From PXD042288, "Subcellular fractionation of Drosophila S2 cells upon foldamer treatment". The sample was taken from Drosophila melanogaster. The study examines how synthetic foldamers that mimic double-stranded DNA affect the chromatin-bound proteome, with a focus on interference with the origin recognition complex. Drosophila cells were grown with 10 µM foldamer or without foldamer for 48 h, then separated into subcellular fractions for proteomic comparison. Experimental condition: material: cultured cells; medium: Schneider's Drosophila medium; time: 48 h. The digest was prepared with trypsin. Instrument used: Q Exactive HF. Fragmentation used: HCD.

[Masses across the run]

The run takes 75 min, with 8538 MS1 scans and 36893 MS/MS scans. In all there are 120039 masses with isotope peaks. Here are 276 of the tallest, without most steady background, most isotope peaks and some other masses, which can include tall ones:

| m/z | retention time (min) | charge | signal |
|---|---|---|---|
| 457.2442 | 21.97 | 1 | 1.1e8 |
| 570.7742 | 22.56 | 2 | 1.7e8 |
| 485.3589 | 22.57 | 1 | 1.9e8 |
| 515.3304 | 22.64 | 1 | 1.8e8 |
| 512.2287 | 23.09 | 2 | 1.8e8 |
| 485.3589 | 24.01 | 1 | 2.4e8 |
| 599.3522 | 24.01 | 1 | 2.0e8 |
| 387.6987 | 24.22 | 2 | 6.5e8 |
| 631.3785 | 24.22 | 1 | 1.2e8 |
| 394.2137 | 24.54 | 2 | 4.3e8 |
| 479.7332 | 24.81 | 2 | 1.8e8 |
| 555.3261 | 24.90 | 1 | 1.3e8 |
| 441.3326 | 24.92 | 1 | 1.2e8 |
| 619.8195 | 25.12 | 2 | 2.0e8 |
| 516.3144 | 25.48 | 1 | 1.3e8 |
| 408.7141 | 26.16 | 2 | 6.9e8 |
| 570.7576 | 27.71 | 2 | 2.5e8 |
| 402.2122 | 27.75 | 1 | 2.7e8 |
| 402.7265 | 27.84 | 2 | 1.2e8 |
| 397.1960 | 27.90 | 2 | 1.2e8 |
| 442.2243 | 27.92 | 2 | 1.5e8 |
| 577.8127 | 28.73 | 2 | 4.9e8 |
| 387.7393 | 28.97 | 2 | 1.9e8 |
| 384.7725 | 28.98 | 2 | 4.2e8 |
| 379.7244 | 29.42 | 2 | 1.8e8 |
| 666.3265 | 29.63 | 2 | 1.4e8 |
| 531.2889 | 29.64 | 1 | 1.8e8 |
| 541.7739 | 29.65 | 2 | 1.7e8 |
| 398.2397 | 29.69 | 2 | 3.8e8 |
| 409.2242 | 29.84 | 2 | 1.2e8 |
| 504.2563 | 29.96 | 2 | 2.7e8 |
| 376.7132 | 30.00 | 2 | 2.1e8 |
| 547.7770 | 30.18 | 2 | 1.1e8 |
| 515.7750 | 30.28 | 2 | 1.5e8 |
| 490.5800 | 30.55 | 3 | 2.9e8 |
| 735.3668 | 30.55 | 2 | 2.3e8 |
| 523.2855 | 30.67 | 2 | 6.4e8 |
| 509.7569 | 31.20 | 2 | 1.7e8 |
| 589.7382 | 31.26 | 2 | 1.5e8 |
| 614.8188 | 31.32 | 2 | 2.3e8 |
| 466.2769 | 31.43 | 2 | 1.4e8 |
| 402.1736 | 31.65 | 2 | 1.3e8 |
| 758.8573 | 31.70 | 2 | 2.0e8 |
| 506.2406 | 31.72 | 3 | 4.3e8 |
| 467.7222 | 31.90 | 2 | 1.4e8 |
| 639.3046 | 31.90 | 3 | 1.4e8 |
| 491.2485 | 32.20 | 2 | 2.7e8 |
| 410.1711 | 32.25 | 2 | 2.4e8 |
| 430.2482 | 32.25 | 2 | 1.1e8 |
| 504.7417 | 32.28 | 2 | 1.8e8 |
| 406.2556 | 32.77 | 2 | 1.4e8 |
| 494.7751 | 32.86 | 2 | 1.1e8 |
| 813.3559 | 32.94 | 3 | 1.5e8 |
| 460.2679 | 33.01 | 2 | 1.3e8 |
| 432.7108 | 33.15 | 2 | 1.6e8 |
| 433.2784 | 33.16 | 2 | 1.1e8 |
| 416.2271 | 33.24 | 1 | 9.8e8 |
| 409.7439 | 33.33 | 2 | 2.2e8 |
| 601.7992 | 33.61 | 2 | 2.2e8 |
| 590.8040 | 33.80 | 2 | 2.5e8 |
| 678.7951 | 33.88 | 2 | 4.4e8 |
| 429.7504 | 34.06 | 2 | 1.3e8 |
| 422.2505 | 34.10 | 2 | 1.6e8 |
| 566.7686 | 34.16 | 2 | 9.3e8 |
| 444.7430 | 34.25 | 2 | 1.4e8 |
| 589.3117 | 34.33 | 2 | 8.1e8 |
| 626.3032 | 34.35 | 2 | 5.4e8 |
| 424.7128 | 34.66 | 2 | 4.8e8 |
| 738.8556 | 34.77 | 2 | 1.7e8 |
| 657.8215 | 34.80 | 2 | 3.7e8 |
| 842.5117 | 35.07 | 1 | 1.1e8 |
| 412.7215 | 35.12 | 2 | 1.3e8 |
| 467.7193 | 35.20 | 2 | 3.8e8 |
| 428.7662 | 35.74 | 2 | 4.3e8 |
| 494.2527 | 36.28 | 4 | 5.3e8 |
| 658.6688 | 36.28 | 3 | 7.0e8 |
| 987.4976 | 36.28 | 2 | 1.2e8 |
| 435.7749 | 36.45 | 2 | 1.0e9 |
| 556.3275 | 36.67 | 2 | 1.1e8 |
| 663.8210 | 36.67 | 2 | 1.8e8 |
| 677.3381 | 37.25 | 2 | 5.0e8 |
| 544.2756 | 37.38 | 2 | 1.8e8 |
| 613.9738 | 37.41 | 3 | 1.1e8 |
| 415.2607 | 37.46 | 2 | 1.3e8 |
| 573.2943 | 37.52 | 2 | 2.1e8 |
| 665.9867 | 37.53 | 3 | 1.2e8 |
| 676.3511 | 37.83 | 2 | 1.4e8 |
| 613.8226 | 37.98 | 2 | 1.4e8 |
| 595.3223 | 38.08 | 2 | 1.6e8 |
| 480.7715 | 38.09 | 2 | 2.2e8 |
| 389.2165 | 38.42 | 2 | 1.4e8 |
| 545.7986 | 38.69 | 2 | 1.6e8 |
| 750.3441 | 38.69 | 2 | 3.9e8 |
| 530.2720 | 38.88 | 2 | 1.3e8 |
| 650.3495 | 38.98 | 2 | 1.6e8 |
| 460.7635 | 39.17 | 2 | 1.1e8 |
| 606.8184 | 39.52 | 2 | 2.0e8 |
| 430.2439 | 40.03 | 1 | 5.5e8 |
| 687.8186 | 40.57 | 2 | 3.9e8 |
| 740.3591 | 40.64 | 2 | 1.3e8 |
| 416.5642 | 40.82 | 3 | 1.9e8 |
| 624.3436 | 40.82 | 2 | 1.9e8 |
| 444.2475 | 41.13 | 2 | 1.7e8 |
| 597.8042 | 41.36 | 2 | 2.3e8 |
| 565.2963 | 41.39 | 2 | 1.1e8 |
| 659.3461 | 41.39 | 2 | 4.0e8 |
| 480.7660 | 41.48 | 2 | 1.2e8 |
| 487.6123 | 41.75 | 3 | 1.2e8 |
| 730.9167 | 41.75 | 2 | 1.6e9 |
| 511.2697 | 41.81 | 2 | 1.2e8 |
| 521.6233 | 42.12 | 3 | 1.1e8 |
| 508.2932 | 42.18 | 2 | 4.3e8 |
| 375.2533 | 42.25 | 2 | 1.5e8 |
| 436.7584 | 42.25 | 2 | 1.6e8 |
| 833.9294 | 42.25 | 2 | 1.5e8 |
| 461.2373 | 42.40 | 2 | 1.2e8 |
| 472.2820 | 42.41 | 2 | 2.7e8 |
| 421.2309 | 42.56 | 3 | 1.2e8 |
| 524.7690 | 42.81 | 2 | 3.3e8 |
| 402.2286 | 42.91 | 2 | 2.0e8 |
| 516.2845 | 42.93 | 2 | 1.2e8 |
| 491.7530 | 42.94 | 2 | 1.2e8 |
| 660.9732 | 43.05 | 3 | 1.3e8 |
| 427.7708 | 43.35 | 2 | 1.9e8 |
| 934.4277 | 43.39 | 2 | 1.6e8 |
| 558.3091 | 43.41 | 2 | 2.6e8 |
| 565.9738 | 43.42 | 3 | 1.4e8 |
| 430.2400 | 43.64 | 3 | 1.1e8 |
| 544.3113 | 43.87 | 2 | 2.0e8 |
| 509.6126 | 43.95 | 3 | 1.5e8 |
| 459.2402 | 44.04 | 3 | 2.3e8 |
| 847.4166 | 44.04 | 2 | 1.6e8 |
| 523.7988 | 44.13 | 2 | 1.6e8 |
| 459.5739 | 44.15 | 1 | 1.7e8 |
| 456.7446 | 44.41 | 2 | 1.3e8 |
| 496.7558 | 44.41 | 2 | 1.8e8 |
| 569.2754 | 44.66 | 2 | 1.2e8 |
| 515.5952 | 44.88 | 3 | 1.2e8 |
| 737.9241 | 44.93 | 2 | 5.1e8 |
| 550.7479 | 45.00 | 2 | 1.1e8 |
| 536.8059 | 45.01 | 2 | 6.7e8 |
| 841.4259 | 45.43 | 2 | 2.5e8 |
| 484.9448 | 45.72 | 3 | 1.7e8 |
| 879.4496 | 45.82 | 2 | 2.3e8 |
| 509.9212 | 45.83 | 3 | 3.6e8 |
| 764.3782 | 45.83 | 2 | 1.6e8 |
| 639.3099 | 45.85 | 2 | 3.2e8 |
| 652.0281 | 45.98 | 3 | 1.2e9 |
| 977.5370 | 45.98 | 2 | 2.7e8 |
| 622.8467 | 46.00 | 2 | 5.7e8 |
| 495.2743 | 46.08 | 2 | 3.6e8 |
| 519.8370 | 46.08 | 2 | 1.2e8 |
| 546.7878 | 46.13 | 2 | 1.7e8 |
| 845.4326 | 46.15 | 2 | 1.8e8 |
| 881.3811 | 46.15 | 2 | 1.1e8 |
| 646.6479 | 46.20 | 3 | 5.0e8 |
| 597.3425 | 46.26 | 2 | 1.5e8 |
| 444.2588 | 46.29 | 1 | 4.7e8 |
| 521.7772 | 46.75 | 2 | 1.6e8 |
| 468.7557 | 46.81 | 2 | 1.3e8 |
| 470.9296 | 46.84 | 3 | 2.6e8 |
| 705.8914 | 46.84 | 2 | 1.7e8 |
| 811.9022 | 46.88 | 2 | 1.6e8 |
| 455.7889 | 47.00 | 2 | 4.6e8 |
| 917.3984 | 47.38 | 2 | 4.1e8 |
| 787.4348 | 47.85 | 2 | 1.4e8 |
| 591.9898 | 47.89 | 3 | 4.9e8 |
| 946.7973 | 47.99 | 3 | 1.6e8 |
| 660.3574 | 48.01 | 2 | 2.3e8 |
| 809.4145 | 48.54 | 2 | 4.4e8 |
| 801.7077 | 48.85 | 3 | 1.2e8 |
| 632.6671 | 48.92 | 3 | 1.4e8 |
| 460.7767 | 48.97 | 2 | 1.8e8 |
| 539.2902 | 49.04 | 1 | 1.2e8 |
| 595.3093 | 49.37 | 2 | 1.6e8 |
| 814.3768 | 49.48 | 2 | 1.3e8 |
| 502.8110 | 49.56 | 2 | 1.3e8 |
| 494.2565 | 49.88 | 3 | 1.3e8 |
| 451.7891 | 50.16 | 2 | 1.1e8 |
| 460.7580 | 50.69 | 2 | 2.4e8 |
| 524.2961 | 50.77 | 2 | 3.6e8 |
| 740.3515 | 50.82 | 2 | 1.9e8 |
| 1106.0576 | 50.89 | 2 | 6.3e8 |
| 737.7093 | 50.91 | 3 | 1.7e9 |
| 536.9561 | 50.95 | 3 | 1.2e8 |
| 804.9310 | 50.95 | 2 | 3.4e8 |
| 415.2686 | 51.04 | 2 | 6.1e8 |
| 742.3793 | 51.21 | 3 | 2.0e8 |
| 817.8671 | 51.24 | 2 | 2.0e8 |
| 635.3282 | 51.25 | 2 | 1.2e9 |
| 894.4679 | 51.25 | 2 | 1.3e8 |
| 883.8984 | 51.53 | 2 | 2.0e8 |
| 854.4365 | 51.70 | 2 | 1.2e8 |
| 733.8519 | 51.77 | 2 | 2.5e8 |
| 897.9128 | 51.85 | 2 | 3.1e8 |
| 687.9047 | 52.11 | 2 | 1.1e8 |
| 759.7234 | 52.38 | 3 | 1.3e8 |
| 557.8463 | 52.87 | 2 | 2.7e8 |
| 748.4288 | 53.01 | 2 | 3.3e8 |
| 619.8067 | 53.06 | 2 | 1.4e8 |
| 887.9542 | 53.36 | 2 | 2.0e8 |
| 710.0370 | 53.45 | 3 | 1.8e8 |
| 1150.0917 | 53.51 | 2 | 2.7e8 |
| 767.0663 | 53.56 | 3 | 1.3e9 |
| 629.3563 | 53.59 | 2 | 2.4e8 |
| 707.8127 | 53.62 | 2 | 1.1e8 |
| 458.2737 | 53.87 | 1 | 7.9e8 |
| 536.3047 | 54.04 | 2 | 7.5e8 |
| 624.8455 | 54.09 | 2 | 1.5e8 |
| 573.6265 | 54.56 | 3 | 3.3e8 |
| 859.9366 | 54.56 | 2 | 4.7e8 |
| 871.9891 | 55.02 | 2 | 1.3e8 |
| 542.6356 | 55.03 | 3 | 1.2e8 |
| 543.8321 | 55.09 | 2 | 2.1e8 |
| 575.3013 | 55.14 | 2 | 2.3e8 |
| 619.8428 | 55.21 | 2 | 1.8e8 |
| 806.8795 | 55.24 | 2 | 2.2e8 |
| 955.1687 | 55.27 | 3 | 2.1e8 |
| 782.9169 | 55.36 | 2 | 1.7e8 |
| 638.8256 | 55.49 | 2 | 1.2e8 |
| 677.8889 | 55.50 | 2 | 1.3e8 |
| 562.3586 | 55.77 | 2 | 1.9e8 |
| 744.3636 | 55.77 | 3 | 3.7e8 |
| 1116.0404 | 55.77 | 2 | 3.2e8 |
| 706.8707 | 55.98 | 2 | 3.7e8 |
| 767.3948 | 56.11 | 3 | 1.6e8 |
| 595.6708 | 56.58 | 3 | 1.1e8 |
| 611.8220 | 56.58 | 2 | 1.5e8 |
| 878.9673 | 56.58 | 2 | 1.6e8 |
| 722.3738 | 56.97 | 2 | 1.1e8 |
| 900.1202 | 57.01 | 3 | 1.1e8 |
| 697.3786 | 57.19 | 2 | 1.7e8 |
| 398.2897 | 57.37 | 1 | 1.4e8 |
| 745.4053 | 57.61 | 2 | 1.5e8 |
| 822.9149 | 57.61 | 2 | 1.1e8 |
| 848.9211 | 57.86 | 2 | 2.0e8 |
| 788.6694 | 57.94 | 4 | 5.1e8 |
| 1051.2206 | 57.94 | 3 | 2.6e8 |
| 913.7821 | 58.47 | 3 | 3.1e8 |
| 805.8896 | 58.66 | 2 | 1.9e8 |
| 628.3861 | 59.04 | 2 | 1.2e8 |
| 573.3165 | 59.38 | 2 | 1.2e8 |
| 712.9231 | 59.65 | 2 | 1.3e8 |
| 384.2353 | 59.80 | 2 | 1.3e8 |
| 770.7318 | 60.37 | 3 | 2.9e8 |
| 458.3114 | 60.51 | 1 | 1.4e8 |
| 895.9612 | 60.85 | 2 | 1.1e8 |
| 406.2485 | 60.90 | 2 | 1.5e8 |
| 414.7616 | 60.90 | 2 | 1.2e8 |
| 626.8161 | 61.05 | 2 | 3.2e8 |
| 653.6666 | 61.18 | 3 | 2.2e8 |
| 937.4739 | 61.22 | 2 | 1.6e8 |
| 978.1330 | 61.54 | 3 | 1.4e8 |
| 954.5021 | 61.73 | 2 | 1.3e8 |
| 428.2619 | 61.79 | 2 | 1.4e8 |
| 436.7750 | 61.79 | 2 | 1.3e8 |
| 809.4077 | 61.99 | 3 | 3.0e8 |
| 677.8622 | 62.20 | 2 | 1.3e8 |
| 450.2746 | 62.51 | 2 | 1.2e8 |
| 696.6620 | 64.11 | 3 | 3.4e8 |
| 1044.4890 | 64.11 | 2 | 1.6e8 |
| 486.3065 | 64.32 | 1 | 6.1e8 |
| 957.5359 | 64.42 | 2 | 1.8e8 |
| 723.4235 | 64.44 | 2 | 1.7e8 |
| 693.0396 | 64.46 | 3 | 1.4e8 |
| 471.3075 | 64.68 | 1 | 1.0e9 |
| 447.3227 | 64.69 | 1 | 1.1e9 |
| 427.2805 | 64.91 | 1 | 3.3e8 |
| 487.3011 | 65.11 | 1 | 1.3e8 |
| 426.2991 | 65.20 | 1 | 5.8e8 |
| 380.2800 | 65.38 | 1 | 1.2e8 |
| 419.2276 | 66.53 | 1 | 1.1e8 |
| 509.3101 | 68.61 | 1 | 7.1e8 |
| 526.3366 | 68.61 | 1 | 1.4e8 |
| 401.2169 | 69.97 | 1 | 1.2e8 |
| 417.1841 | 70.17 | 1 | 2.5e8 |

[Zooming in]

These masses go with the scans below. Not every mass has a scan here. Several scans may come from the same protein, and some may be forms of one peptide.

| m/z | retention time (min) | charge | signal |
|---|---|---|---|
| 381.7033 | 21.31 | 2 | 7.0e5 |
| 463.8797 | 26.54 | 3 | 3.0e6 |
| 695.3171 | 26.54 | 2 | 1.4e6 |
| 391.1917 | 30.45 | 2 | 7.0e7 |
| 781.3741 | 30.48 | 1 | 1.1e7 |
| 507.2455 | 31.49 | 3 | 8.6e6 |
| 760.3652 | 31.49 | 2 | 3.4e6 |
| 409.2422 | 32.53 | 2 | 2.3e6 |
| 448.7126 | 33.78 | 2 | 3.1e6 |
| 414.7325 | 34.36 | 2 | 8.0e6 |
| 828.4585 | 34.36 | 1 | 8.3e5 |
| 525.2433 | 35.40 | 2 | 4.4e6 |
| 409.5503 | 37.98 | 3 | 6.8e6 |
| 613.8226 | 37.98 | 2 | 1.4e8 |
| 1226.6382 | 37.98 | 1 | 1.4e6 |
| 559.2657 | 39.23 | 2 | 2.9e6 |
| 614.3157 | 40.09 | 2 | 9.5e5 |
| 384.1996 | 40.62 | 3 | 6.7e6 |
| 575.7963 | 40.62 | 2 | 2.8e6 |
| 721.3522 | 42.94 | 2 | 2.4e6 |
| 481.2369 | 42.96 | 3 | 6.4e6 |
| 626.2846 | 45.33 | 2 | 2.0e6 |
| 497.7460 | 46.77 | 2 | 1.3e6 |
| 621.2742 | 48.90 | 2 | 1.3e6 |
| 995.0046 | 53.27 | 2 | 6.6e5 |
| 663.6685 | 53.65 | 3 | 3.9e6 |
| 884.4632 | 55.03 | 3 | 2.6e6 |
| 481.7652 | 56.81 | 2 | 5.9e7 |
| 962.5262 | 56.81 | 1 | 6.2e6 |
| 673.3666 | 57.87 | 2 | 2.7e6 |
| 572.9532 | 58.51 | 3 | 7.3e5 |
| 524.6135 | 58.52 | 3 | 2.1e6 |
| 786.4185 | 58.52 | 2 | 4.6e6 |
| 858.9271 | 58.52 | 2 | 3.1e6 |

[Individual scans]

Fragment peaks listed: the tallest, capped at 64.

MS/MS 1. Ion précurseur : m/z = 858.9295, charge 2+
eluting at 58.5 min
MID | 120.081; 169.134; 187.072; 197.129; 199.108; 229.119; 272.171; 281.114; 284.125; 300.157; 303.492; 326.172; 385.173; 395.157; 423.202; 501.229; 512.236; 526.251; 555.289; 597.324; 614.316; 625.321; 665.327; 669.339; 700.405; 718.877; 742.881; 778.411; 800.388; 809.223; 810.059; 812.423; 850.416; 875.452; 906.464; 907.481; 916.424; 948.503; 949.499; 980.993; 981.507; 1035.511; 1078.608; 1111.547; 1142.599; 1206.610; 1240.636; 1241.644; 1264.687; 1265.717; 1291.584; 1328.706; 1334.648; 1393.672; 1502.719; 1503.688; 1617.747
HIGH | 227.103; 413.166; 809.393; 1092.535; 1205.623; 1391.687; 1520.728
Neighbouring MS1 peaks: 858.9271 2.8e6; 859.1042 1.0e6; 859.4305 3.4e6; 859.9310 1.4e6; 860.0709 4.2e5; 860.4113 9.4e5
Possible sequences:
1. VPEGELGEQLRLDFD (0.99)
From: Eukaryotic translation initiation factor 5A (eEF5, Q9GU68)
Fragment ions:
120.081,imm F
169.134,a_2
187.072,int. EG
197.129,b_2
199.108,int. PE-CO
227.103,int. PE
229.119,int. LD
281.114,y_2
284.125,int. PEG
300.157,int. GEL
326.172,b_3
413.166,int. PEGE
512.236,b_5
526.251,int. PEGEL
597.324,a_6
625.321,b_6
665.327,y_5
718.877,b_13²⁺
778.411,y_6
800.388,y_14-H2O²⁺
809.393,y_14²⁺
850.416,precursor-NH3²⁺
906.464,y_7
1035.511,y_8
1092.535,y_9
1205.623,y_10
1391.687,y_12
1502.719,y_13-H2O
1503.688,y_13-NH3
1520.728,y_13

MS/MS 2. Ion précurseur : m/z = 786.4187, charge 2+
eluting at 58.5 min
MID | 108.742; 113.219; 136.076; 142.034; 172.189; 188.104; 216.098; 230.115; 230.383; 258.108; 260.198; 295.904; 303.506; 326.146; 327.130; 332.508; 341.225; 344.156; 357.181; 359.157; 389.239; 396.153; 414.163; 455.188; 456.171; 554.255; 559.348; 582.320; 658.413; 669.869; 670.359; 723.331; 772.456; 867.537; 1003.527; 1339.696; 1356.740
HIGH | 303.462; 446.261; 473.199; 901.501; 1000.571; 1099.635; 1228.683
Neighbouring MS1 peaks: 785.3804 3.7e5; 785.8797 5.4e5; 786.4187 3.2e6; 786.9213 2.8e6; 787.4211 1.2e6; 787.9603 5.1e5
Possible sequences:
1. NTQEVVENVIGELK (0.99)
From: AT21416p (Past1, Q8T8W3)
Fragment ions:
188.104,a_2
216.098,b_2
230.115,int. TQ
258.108,int. QE
260.198,y_2
326.146,b_3-H2O
327.130,b_3-NH3
344.156,b_3
359.157,int. TQE
389.239,y_3
446.261,y_4
455.188,b_4-H2O
456.171,b_4-NH3
473.199,b_4
554.255,b_5-H2O
559.348,y_5
658.413,y_6
669.869,y_12-H2O²⁺
670.359,y_12-NH3²⁺
772.456,y_7
901.501,y_8
1000.571,y_9
1099.635,y_10
1228.683,y_11
1356.740,y_12

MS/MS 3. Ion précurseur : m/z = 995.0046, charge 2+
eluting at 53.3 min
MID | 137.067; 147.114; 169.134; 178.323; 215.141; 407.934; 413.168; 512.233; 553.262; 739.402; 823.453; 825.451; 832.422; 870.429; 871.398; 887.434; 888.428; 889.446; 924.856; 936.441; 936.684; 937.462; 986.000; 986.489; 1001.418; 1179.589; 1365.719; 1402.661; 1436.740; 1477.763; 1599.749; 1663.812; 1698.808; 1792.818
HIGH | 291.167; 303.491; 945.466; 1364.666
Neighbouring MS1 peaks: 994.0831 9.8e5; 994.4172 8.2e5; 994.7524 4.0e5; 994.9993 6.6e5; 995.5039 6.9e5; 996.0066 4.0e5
Relative to scan 1, this peptide measures about 272.15 Da heavier. Shared peaks include scan 1's b_5. Moved by the same mass: that scan's y_2 to 553.262 (y_5 here), y_5 to 937.462 (y_8 here), y_9 to 1364.666 (y_12 here), y_10 to 1477.763 (y_13 here), y_12 to 1663.812 (y_15 here).
Possible sequences:
1. VPEGELGEQLRLDFDSGK (0.90)
From: Eukaryotic translation initiation factor 5A (eEF5, Q9GU68)
Fragment ions:
147.114,y_1
169.134,a_2
291.167,y_3
413.168,int. PEGE
512.233,b_5
553.262,y_5
832.422,y_15²⁺
888.428,y_16-NH3²⁺
937.462,y_8
945.466,y_17²⁺
986.000,precursor-H2O²⁺
986.489,precursor-NH3²⁺
1364.666,y_12
1436.740,b_13
1477.763,y_13
1663.812,y_15
1698.808,b_15

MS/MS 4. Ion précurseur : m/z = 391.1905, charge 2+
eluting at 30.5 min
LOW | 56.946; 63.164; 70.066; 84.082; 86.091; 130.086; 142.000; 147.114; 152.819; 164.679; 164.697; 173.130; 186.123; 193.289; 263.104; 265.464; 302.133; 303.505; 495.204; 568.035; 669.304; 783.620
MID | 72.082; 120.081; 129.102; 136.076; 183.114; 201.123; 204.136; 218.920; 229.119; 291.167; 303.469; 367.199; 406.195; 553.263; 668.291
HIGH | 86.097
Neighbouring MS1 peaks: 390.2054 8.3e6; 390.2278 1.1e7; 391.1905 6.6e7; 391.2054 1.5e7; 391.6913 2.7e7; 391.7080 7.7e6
Compared with scan 3, this peptide measures about 1207.63 Da lighter. Shared peaks include scan 3's y_1, y_3 and y_5. Moved by the same mass: scan 3's b_13 to 229.119 (b_2 here).
Possible sequences:
1. LDFDSGK (0.99)
From: Eukaryotic translation initiation factor 5A (eEF5, Q9GU68)
Fragment ions:
84.082,imm K-NH3
86.097,imm L/I
120.081,imm F
129.102,y_1-H2O
130.086,y_1-NH3
147.114,y_1
186.123,y_2-H2O
201.123,a_2
204.136,y_2
229.119,b_2
263.104,int. DF
291.167,y_3
406.195,y_4
553.263,y_5
668.291,y_6

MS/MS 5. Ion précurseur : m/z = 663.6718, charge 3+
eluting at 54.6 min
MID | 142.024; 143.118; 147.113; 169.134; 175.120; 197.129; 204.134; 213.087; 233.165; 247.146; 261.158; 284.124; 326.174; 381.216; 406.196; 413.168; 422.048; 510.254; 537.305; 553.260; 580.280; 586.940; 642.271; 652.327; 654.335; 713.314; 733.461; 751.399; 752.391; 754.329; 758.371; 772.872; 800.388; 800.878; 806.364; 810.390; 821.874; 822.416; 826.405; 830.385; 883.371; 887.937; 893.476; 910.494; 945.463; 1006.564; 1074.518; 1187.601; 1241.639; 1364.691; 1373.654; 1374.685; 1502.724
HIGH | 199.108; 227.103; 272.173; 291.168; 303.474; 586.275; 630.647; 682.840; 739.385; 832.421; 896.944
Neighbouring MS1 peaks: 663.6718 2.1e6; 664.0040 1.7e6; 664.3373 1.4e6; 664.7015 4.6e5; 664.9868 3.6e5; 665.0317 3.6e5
The same neutral mass as scan 3, in a different charge state. The peaks in common include scan 3's y_1, y_3, y_5, y_12, y_15²⁺ and y_17²⁺.
Possible sequences:
1. VPEGELGEQLRLDFDSGK (0.99)
From: Eukaryotic translation initiation factor 5A (eEF5, Q9GU68)
Fragment ions:
147.113,y_1
169.134,a_2
197.129,b_2
199.108,int. PE-CO
204.134,y_2
227.103,int. PE
284.124,int. PEG
291.168,y_3
326.174,b_3
406.196,y_4
413.168,int. PEGE
553.260,y_5
630.647,y_17³⁺
654.335,y_11²⁺
682.840,y_12²⁺
739.385,y_13²⁺
832.421,y_15²⁺
887.937,y_16-H2O²⁺
896.944,y_16²⁺
945.463,y_17²⁺
1364.691,y_12

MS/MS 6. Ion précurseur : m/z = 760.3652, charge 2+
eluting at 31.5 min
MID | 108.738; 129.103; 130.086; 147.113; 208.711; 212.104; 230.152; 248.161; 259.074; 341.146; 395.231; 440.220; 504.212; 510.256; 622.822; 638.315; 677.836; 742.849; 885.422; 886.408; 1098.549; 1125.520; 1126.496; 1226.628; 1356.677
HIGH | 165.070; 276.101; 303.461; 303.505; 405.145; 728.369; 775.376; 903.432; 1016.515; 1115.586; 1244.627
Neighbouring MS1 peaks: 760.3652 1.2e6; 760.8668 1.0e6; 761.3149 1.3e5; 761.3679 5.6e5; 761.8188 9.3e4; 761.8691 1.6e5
Possible sequences:
1. M[Oxidation]QEVLQHQDFTK (0.99)
From: AT21416p (Past1, Q8T8W3)
Fragment ions:
129.103,y_1-H2O
130.086,y_1-NH3
147.113,y_1
212.104,b_2-CH4SO
230.152,y_2-H2O
248.161,y_2
259.074,b_2-NH3
276.101,b_2
341.146,b_3-CH4SO
395.231,y_3
405.145,b_3
504.212,b_4
510.256,y_4
622.822,y_10²⁺
638.315,y_5
677.836,y_11-H2O²⁺
728.369,precursor-CH4SO²⁺
775.376,y_6
885.422,y_7-H2O
886.408,y_7-NH3
903.432,y_7
1016.515,y_8
1098.549,y_9-NH3
1115.586,y_9
1226.628,y_10-H2O
1244.627,y_10

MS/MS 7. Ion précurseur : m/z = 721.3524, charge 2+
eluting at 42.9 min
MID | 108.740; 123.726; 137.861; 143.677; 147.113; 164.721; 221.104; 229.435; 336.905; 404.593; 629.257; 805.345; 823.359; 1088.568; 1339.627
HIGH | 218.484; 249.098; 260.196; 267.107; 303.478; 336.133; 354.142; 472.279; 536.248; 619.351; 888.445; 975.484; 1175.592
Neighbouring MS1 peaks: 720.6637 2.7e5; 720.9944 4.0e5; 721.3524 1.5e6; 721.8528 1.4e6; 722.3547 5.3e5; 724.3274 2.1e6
Possible sequences:
1. EHSISPGDFPDIK (0.99)
From: AT21416p (Past1, Q8T8W3)
Fragment ions:
147.113,y_1
249.098,b_2-H2O
260.196,y_2
267.107,b_2
336.133,b_3-H2O
354.142,b_3
472.279,y_4
536.248,b_5-H2O
619.351,y_5
629.257,int. PGDFPD
805.345,b_8-H2O
823.359,b_8
888.445,y_8
975.484,y_9
1088.568,y_10
1175.592,y_11

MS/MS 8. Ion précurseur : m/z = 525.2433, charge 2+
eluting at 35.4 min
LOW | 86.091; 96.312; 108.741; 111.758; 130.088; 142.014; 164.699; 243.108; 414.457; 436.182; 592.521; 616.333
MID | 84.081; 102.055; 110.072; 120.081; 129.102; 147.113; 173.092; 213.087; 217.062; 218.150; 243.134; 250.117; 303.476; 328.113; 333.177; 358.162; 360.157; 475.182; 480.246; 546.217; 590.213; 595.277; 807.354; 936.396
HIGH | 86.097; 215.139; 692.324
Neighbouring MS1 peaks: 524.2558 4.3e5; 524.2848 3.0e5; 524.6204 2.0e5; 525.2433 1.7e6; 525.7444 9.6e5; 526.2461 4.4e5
Possible sequences:
1. LEDPDFDAK (0.99)
From: AT21416p (Past1, Q8T8W3)
Fragment ions:
84.081,imm K-NH3
86.097,imm L/I
102.055,imm E
120.081,imm F
129.102,y_1-H2O
130.088,y_1-NH3
147.113,y_1
213.087,int. DP
215.139,a_2
218.150,y_2
243.134,b_2
328.113,int. DPD
333.177,y_3
358.162,b_3
360.157,int. PDF
475.182,int. DPDF
480.246,y_4
546.217,int. PDFDA
595.277,y_5
692.324,y_6
807.354,y_7
936.396,y_8

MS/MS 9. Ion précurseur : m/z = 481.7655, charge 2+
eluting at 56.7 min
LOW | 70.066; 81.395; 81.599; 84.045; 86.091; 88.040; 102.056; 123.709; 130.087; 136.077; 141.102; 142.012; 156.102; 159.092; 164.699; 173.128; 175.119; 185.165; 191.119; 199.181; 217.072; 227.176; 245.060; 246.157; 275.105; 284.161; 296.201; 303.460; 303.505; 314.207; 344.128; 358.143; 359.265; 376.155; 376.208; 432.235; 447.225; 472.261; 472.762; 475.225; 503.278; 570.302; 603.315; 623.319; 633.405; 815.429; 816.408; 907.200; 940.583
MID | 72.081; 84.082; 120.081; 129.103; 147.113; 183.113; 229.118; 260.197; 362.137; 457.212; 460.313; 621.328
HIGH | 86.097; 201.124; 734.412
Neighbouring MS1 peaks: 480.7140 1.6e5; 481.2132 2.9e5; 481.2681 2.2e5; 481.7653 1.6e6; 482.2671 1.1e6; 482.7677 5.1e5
Possible sequences:
1. DLLC[+58.0055]TVLK (0.90)
From: Eukaryotic translation initiation factor 5A (eEF5, Q9GU68)
Fragment ions:
72.081,imm V
84.082,imm K-NH3
86.097,imm L/I
88.040,a_1
129.103,y_1-H2O
130.087,y_1-NH3
147.113,y_1
199.181,int. LL-CO
201.124,a_2
227.176,int. LL
229.118,b_2
260.197,y_2
275.105,int. LC[+58.0055]
314.207,a_3
344.128,int. C[+58.0055]TV-H2O
358.143,int. LC[+58.0055]T-H2O
359.265,y_3
362.137,int. C[+58.0055]TV
376.155,int. LC[+58.0055]T
460.313,y_4
472.762,precursor-H2O²⁺
475.225,int. LC[+58.0055]TV
603.315,y_5-H2O
621.328,y_5
734.412,y_6

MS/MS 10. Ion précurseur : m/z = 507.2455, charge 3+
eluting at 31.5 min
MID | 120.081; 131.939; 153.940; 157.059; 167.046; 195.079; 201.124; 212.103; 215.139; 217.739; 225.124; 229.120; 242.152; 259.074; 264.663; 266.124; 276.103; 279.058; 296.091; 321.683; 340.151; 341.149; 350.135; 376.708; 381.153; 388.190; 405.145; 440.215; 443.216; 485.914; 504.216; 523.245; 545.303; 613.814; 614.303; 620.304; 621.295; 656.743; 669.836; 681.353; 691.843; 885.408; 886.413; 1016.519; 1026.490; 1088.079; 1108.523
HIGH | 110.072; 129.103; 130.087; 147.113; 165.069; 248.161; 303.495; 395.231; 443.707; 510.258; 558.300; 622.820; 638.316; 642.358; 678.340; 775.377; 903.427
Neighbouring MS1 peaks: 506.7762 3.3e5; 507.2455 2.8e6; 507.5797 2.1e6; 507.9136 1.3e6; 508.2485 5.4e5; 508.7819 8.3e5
The same neutral mass as scan 6, in a different charge state and at about the same time. The peaks in common include that scan's y_2, y_3, y_4, y_5, y_6, y_7, y_8 and y_10²⁺.
Possible sequences:
1. M[Oxidation]QEVLQHQDFTK (0.99)
From: AT21416p (Past1, Q8T8W3)
Fragment ions:
110.072,imm H
120.081,imm F
129.103,y_1-H2O
130.087,y_1-NH3
147.113,y_1
201.124,int. EV-CO
212.103,b_2-CH4SO
229.120,int. EV
242.152,int. LQ
248.161,y_2
259.074,b_2-NH3
266.124,int. QH
276.103,b_2
341.149,b_3-CH4SO
381.153,int. HQD
388.190,y_6²⁺
395.231,y_3
405.145,b_3
440.215,b_4-CH4SO
443.216,y_7-H2O²⁺
443.707,y_7-NH3²⁺
485.914,precursor-CH4SO³⁺
504.216,b_4
510.258,y_4
558.300,y_9²⁺
613.814,y_10-H2O²⁺
614.303,y_10-NH3²⁺
620.304,y_5-H2O
621.295,y_5-NH3
622.820,y_10²⁺
638.316,y_5
678.340,y_11-NH3²⁺
775.377,y_6
886.413,y_7-NH3
903.427,y_7
1016.519,y_8

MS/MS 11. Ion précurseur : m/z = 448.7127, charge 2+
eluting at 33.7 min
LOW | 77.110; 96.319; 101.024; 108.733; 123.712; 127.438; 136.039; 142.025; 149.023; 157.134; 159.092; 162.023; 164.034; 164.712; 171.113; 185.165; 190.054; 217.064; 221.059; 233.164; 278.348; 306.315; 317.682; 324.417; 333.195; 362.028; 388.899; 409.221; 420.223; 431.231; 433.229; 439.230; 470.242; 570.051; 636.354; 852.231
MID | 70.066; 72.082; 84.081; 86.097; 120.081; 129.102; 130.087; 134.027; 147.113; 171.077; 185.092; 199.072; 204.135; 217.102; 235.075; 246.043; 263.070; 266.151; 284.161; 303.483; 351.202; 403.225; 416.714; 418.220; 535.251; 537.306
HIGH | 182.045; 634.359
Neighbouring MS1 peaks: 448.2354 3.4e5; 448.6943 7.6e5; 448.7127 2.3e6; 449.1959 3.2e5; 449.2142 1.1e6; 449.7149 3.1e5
Possible sequences:
1. DM[Oxidation]PSVFGK (0.99)
From: AT21416p (Past1, Q8T8W3)
Fragment ions:
70.066,imm P
72.082,imm V
84.081,imm K-NH3
120.081,imm F
129.102,y_1-H2O
130.087,y_1-NH3
147.113,y_1
199.072,b_2-CH4SO
204.135,y_2
235.075,a_2
263.070,b_2
266.151,int. PSV-H2O
284.161,int. PSV
317.682,y_6²⁺
333.195,y_3-H2O
351.202,y_3
416.714,precursor-CH4SO²⁺
431.231,int. PSVF
537.306,y_5
634.359,y_6

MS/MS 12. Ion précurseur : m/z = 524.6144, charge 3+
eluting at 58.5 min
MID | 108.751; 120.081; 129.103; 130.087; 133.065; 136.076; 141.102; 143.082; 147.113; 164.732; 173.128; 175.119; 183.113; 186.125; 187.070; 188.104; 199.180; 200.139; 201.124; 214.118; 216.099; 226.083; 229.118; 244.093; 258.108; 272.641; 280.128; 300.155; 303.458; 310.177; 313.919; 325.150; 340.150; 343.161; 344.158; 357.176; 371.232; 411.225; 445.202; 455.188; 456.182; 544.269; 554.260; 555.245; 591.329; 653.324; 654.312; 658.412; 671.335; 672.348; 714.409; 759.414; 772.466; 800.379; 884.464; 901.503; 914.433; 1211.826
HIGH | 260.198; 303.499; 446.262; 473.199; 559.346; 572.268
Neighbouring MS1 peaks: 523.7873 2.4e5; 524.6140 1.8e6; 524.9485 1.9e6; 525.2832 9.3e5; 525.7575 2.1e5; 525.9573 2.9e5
Same neutral mass as scan 2, in a different charge state and at about the same time. Recurring here: scan 2's b_3, b_4, y_2, y_4, y_5, y_6, y_7 and y_8.
Possible sequences:
1. NTQEVVENVIGELK (0.99)
From: AT21416p (Past1, Q8T8W3)
Fragment ions:
129.103,y_1-H2O
130.087,y_1-NH3
147.113,y_1
186.125,int. NV-CO
187.070,int. GE
188.104,a_2
201.124,int. EV-CO
214.118,int. NV
216.099,b_2
226.083,int. EN-H2O
229.118,int. EV
244.093,int. EN
258.108,int. QE
260.198,y_2
300.155,int. IGE
325.150,int. VEN-H2O
343.161,int. VEN
344.158,b_3
357.176,int. QEV
371.232,y_3-H2O
445.202,a_4
446.262,y_4
455.188,b_4-H2O
473.199,b_4
554.260,b_5-H2O
555.245,b_5-NH3
559.346,y_5
572.268,b_5
653.324,b_6-H2O
654.312,b_6-NH3
658.412,y_6
671.335,b_6
772.466,y_7
800.379,b_7
884.464,y_8-NH3
901.503,y_8
914.433,b_8

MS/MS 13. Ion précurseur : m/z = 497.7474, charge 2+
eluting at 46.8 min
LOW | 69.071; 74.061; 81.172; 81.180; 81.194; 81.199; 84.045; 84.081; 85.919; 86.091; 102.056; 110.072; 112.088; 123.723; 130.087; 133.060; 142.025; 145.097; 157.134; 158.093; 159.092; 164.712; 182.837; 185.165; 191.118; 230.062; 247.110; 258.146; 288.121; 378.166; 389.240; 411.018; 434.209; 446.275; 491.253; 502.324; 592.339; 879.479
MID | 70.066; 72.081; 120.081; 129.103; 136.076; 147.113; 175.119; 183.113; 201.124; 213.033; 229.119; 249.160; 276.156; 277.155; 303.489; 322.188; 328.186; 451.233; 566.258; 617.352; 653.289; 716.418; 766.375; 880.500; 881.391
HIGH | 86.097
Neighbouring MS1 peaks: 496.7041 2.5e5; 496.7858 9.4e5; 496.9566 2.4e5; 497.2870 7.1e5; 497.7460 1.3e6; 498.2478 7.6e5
Possible sequences:
1. LDISDEFR (0.99)
From: AT21416p (Past1, Q8T8W3)
Fragment ions:
84.045,imm E-H2O
86.097,imm L/I
102.056,imm E
112.088,imm R-NH3
120.081,imm F
158.093,y_1-NH3
175.119,y_1
201.124,a_2
229.119,b_2
322.188,y_2
434.209,y_3-NH3
451.233,y_3
566.258,y_4
653.289,y_5
766.375,y_6

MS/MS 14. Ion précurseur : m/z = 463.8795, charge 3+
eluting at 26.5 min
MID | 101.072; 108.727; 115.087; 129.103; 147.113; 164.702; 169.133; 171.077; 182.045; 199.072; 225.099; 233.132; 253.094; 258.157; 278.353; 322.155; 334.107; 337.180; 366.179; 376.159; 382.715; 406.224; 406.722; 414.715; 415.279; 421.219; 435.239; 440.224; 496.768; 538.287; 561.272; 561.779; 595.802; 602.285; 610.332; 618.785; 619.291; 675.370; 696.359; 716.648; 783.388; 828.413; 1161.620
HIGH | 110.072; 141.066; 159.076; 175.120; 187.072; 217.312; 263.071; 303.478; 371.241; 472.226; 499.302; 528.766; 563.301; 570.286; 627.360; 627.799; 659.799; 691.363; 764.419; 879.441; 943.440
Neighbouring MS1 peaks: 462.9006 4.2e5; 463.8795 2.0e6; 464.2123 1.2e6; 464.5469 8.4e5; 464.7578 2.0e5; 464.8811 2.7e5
Possible sequences:
1. ADM[Oxidation]IDHQQLM[Oxidation]R (0.99)
From: AT21416p (Past1, Q8T8W3)
Fragment ions:
101.072,imm Q
110.072,imm H
159.076,a_2
175.120,y_1
187.072,b_2
258.157,y_2-CH4SO
322.155,y_2
334.107,b_3
366.179,int. IDH
371.241,y_3-CH4SO
382.715,y_6-CH4SO²⁺
414.715,y_6²⁺
435.239,y_3
440.224,y_7-CH4SO²⁺
472.226,y_7²⁺
496.768,y_8-CH4SO²⁺
499.302,y_4-CH4SO
528.766,y_8²⁺
563.301,y_4
570.286,y_9-CH4SO²⁺
602.285,y_9²⁺
627.360,y_5-CH4SO
627.799,y_10-CH4SO²⁺
659.799,y_10²⁺
691.363,y_5
764.419,y_6-CH4SO
828.413,y_6
879.441,y_7-CH4SO
943.440,y_7

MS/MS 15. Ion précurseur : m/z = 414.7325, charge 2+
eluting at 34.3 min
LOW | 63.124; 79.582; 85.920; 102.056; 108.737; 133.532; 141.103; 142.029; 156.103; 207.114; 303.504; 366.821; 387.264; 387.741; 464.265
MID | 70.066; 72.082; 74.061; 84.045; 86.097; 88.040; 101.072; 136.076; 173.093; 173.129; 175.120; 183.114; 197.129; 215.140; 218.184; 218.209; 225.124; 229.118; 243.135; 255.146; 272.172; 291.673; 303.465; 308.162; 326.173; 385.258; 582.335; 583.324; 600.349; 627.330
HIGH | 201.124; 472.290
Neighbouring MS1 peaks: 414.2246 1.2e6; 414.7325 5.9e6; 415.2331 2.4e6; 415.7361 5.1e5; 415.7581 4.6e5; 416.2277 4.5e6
Possible sequences:
1. DLQSLPR (0.99)
From: AT21416p (Past1, Q8T8W3)
Fragment ions:
70.066,imm P
84.045,imm Q-NH3
86.097,imm L/I
88.040,a_1
101.072,imm Q
175.120,y_1
201.124,a_2
229.118,b_2
255.146,y_2-NH3
272.172,y_2
291.673,y_5-H2O²⁺
385.258,y_3
472.290,y_4
582.335,y_5-H2O
583.324,y_5-NH3
600.349,y_5

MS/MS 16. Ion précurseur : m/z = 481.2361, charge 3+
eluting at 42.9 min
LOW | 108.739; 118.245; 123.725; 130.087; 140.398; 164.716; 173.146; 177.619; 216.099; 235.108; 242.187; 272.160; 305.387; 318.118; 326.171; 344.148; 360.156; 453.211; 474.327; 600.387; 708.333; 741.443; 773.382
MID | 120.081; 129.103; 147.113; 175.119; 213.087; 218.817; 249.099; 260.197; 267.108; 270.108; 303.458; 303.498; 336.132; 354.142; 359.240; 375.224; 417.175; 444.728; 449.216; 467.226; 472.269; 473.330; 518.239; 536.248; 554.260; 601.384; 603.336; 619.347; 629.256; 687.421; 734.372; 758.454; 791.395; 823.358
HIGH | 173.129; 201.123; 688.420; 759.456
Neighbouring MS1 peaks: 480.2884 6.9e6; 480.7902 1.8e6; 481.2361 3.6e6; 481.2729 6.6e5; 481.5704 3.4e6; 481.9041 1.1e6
The same neutral mass as scan 7, in a different charge state and at about the same time. The peaks in common include scan 7's b_2, b_3, b_8, y_1, y_2 and y_5.
Possible sequences:
1. EHSISPGDFPDIK (0.99)
From: AT21416p (Past1, Q8T8W3)
Fragment ions:
120.081,imm F
129.103,y_1-H2O
130.087,y_1-NH3
147.113,y_1
242.187,y_2-H2O
249.099,b_2-H2O
260.197,y_2
267.108,b_2
270.108,int. PGD
326.171,int. PDI
336.132,b_3-H2O
354.142,b_3
360.156,int. DFP
375.224,y_3
417.175,int. PGDF
444.728,y_8²⁺
449.216,b_4-H2O
467.226,b_4
536.248,b_5-H2O
554.260,b_5
619.347,y_5
629.256,int. PGDFPD
708.333,b_7
734.372,y_6
773.382,y_7-H2O
791.395,y_7
823.358,b_8
Probable second peptide in the scan: SLASQLALR [z=2] - y_1 175.119, b_2 201.123, b_3 272.160, y_3 359.240, y_5 600.387, y_7 758.454

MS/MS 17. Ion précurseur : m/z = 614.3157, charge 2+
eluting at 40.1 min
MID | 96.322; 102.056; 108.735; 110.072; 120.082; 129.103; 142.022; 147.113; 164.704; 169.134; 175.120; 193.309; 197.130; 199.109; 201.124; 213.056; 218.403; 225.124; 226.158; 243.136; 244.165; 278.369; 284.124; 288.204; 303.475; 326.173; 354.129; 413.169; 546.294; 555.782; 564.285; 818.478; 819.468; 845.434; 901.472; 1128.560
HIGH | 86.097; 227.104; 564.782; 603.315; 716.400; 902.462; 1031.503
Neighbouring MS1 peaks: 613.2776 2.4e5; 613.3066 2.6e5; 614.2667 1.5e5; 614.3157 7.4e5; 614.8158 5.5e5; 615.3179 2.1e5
Against scan 1, the neutral mass is about 489.23 Da lighter. Shared peaks include that scan's b_2 and b_3. Moved by the same mass: that scan's y_8 to 546.294 (y_4 here), y_9 to 603.315 (y_5 here), y_10 to 716.400 (y_6 here), y_12 to 902.462 (y_8 here), y_13 to 1031.503 (y_9 here).
Possible sequences:
1. VPEGELGEQ[Deamidated]LR (0.98)
From: Eukaryotic translation initiation factor 5A (eEF5, Q9GU68)
Fragment ions:
86.097,imm L/I
102.056,imm E
169.134,a_2
175.120,y_1
197.130,b_2
199.109,int. PE-CO
225.124,int. EL-H2O
227.104,int. PE
243.136,int. EL
284.124,int. PEG
288.204,y_2
326.173,b_3
413.169,int. PEGE
546.294,y_4
555.782,y_10-H2O²⁺
564.782,y_10²⁺
603.315,y_5
716.400,y_6
845.434,y_7
902.462,y_8
1031.503,y_9
1128.560,y_10

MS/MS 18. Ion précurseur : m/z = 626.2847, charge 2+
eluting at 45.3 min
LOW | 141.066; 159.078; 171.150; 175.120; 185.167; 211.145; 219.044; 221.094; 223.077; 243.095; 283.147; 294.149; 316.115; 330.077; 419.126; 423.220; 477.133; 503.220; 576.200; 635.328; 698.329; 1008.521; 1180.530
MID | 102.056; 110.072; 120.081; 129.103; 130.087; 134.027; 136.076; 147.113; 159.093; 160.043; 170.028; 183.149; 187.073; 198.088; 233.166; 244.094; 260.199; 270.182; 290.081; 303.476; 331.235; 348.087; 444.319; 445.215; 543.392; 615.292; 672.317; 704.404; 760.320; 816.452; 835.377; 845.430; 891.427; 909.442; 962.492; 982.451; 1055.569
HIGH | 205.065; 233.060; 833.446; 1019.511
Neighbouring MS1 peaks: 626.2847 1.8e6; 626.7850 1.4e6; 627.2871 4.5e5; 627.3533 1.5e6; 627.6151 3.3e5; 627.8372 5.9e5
Possible sequences:
1. AC[+58.0055]GEEC[+58.0055]VIAIK (0.90)
From: Eukaryotic translation initiation factor 5A (eEF5, Q9GU68)
Fragment ions:
102.056,imm E
129.103,y_1-H2O
130.087,y_1-NH3
147.113,y_1
159.078,int. GE-CO
187.073,int. GE
205.065,a_2
219.044,int. C[+58.0055]G
233.060,b_2
260.199,y_2
290.081,b_3
316.115,int. GEE
330.077,int. C[+58.0055]GE-H2O
331.235,y_3
348.087,int. C[+58.0055]GE
419.126,b_4
444.319,y_4
445.215,int. C[+58.0055]VIA
477.133,int. C[+58.0055]GEE
503.220,int. EC[+58.0055]VI
543.392,y_5
704.404,y_6
833.446,y_7
962.492,y_8
1019.511,y_9
1180.530,y_10

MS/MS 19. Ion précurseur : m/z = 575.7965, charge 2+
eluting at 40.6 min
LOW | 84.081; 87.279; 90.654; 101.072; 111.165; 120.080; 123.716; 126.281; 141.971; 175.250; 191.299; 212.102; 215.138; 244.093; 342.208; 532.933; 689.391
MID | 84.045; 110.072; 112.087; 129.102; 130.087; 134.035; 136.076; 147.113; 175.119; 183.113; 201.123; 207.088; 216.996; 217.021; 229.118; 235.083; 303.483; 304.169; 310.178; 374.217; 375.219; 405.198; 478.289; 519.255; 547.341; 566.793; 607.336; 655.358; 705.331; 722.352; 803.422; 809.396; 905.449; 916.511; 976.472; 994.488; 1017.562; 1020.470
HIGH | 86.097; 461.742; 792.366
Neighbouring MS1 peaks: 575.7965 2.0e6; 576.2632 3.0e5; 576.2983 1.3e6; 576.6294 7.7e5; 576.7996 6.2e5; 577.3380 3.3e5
Compared with scan 13, this peptide measures about 156.10 Da heavier. Shared peaks include that scan's b_2 and y_1. Shifted by that mass: that scan's y_2 to 478.289 (y_3 here), y_3 to 607.336 (y_4 here), y_4 to 722.352 (y_5 here), y_5 to 809.396 (y_6 here).
Possible sequences:
1. LDISDEFRR (0.99)
From: AT21416p (Past1, Q8T8W3)
Fragment ions:
84.045,imm E-H2O
86.097,imm L/I
112.087,imm R-NH3
120.080,imm F
175.119,y_1
201.123,a_2
229.118,b_2
304.169,y_4²⁺
342.208,b_3
405.198,y_6²⁺
461.742,y_7²⁺
478.289,y_3
519.255,y_8²⁺
566.793,precursor-H2O²⁺
607.336,y_4
705.331,y_5-NH3
722.352,y_5
792.366,y_6-NH3
809.396,y_6
905.449,y_7-NH3
976.472,b_8
1020.470,y_8-NH3

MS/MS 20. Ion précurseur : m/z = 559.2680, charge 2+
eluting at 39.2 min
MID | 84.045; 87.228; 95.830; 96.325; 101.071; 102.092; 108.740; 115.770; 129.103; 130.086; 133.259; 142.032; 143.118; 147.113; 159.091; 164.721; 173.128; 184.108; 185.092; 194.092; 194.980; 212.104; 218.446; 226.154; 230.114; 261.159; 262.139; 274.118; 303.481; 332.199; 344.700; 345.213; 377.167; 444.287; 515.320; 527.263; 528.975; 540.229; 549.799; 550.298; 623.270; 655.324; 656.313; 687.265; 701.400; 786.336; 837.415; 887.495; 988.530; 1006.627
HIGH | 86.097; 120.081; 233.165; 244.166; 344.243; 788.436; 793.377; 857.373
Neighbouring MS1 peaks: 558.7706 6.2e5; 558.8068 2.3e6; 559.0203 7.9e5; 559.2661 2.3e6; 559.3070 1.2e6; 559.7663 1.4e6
Possible sequences:
1. FIAVM[Oxidation]YDDK (0.99)
From: AT21416p (Past1, Q8T8W3)
Fragment ions:
86.097,imm L/I
120.081,imm F
129.103,y_1-H2O
130.086,y_1-NH3
147.113,y_1
233.165,a_2
261.159,b_2
262.139,y_2
332.199,b_3
377.167,y_3
527.263,precursor-CH4SO²⁺
540.229,y_4
623.270,y_5-CH4SO
687.265,y_5
786.336,y_6
793.377,y_7-CH4SO
857.373,y_7

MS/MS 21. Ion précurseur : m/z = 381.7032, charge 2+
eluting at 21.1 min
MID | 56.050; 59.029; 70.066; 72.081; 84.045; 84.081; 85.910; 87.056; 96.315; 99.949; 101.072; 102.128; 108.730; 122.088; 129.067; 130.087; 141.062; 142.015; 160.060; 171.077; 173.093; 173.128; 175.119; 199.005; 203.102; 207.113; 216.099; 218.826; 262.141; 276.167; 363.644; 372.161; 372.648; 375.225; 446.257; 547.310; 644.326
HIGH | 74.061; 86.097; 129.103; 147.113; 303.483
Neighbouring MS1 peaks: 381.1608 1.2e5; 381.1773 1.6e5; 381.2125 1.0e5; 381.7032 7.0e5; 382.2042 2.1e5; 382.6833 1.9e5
Possible sequences:
1. TNTALDK (0.99)
From: Eukaryotic translation initiation factor 5A (eEF5, Q9GU68)
Fragment ions:
74.061,a_1
84.081,imm K-NH3
86.097,imm L/I
87.056,imm N
129.103,y_1-H2O
130.087,y_1-NH3
147.113,y_1
173.093,int. TA
216.099,b_2
262.141,y_2
375.225,y_3
547.310,y_5
644.326,y_6-NH3

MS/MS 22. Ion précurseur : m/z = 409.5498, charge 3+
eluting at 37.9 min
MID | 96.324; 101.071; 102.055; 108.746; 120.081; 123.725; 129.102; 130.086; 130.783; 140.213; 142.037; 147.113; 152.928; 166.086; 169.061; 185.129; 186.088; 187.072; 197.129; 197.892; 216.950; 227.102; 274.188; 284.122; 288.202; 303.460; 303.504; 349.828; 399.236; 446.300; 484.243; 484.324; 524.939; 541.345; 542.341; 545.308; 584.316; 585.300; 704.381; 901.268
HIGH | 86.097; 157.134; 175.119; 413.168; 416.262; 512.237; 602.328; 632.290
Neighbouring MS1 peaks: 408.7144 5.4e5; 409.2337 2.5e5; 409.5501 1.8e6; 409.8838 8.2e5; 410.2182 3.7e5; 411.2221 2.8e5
Against scan 17, this peptide measures about 0.99 Da lighter. Shared peaks include scan 17's b_2, y_1 and y_2. Shifted by that mass: scan 17's y_4 to 545.308, y_5 to 602.328.
Possible sequences:
1. VPEGELGEQLR (0.99)
From: Eukaryotic translation initiation factor 5A (eEF5, Q9GU68)
Fragment ions:
86.097,imm L/I
101.071,imm Q
102.055,imm E
169.061,int. EG-H2O
175.119,y_1
187.072,int. EG
197.129,b_2
227.102,int. PE
284.122,int. PEG
288.202,y_2
399.236,y_3-NH3
413.168,int. PEGE
416.262,y_3
484.243,a_5
512.237,b_5
545.308,y_4
584.316,y_5-H2O
585.300,y_5-NH3
602.328,y_5

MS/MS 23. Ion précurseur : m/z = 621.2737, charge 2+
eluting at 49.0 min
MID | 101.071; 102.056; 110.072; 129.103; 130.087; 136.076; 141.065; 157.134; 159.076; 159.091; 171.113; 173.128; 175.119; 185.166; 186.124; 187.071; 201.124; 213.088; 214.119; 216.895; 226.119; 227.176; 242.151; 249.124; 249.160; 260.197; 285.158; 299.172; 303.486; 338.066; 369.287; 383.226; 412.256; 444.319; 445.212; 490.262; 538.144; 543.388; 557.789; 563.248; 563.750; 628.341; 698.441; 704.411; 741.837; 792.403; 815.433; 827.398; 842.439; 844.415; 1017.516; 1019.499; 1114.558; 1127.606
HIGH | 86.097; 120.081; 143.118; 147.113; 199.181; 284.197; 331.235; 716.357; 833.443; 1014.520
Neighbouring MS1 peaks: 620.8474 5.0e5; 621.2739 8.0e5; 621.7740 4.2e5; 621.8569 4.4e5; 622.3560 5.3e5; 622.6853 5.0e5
Possible sequences:
1. AC[+47.9847]GEEC[+58.0055]VIAIK (0.40)
2. none of these (0.60)
From: Eukaryotic translation initiation factor 5A (eEF5, Q9GU68), if the peptide is right
Fragment ions:
86.097,imm L/I
102.056,imm E
129.103,y_1-H2O
130.087,y_1-NH3
147.113,y_1
260.197,y_2
284.197,int. VIA
331.235,y_3
338.066,int. C[+47.9847]GE
444.319,y_4
445.212,int. C[+58.0055]VIA
538.144,b_5
543.388,y_5
815.433,y_7-H2O
833.443,y_7
1019.499,y_9

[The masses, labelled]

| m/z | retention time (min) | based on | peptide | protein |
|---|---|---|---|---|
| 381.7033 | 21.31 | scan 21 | TNTALDK | eEF5 |
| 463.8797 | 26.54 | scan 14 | ADM[Oxidation]IDHQQLM[Oxidation]R | Past1 |
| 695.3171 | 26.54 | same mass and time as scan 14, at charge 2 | ADM[Oxidation]IDHQQLM[Oxidation]R | Past1 |
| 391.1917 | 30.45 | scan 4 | LDFDSGK | eEF5 |
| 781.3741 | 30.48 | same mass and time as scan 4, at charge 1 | LDFDSGK | eEF5 |
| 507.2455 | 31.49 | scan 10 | M[Oxidation]QEVLQHQDFTK | Past1 |
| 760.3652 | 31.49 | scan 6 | M[Oxidation]QEVLQHQDFTK | Past1 |
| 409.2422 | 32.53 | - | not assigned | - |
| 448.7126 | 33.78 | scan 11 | DM[Oxidation]PSVFGK | Past1 |
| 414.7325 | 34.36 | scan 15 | DLQSLPR | Past1 |
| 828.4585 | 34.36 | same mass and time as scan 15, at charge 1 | DLQSLPR | Past1 |
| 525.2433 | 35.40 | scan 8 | LEDPDFDAK | Past1 |
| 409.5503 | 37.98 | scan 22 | VPEGELGEQLR | eEF5 |
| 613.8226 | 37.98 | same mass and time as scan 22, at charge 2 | VPEGELGEQLR | eEF5 |
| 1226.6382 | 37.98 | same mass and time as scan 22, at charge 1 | VPEGELGEQLR | eEF5 |
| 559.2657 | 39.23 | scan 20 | FIAVM[Oxidation]YDDK | Past1 |
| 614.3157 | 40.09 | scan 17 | VPEGELGEQ[Deamidated]LR | eEF5 |
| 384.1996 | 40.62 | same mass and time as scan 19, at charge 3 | LDISDEFRR | Past1 |
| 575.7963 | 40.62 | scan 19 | LDISDEFRR | Past1 |
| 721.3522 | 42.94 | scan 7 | EHSISPGDFPDIK | Past1 |
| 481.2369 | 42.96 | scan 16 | EHSISPGDFPDIK | Past1 |
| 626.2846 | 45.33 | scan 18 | AC[+58.0055]GEEC[+58.0055]VIAIK | eEF5 |
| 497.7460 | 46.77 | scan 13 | LDISDEFR | Past1 |
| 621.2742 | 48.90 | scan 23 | AC[+47.9847]GEEC[+58.0055]VIAIK (only a guess) | eEF5, if the peptide is right |
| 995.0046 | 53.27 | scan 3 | VPEGELGEQLRLDFDSGK | eEF5 |
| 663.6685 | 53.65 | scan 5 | VPEGELGEQLRLDFDSGK | eEF5 |
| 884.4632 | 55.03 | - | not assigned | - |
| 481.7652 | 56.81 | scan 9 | DLLC[+58.0055]TVLK | eEF5 |
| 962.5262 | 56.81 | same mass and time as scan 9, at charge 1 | DLLC[+58.0055]TVLK | eEF5 |
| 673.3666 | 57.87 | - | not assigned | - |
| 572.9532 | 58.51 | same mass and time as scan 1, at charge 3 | VPEGELGEQLRLDFD | eEF5 |
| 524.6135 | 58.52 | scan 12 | NTQEVVENVIGELK | Past1 |
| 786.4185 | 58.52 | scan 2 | NTQEVVENVIGELK | Past1 |
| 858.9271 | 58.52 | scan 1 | VPEGELGEQLRLDFD | eEF5 |

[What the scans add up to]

- Scans 1, 3, 4, 5, 9, 17, 18, 21 and 22: 7 peptides of Eukaryotic translation initiation factor 5A (eEF5, Q9GU68). These scans cover residues 116-159 of its 159 residues. Scan 23 may belong here too.
- Scans 2, 6, 7, 8, 10, 11, 12, 13, 14, 15, 16, 19 and 20: 10 peptides of AT21416p (Past1, Q8T8W3). These scans cover residues 16-29, 53-61, 100-108, 197-205, 224-234, 284-290, 320-327, 348-360 and 362-373 of its 540 residues.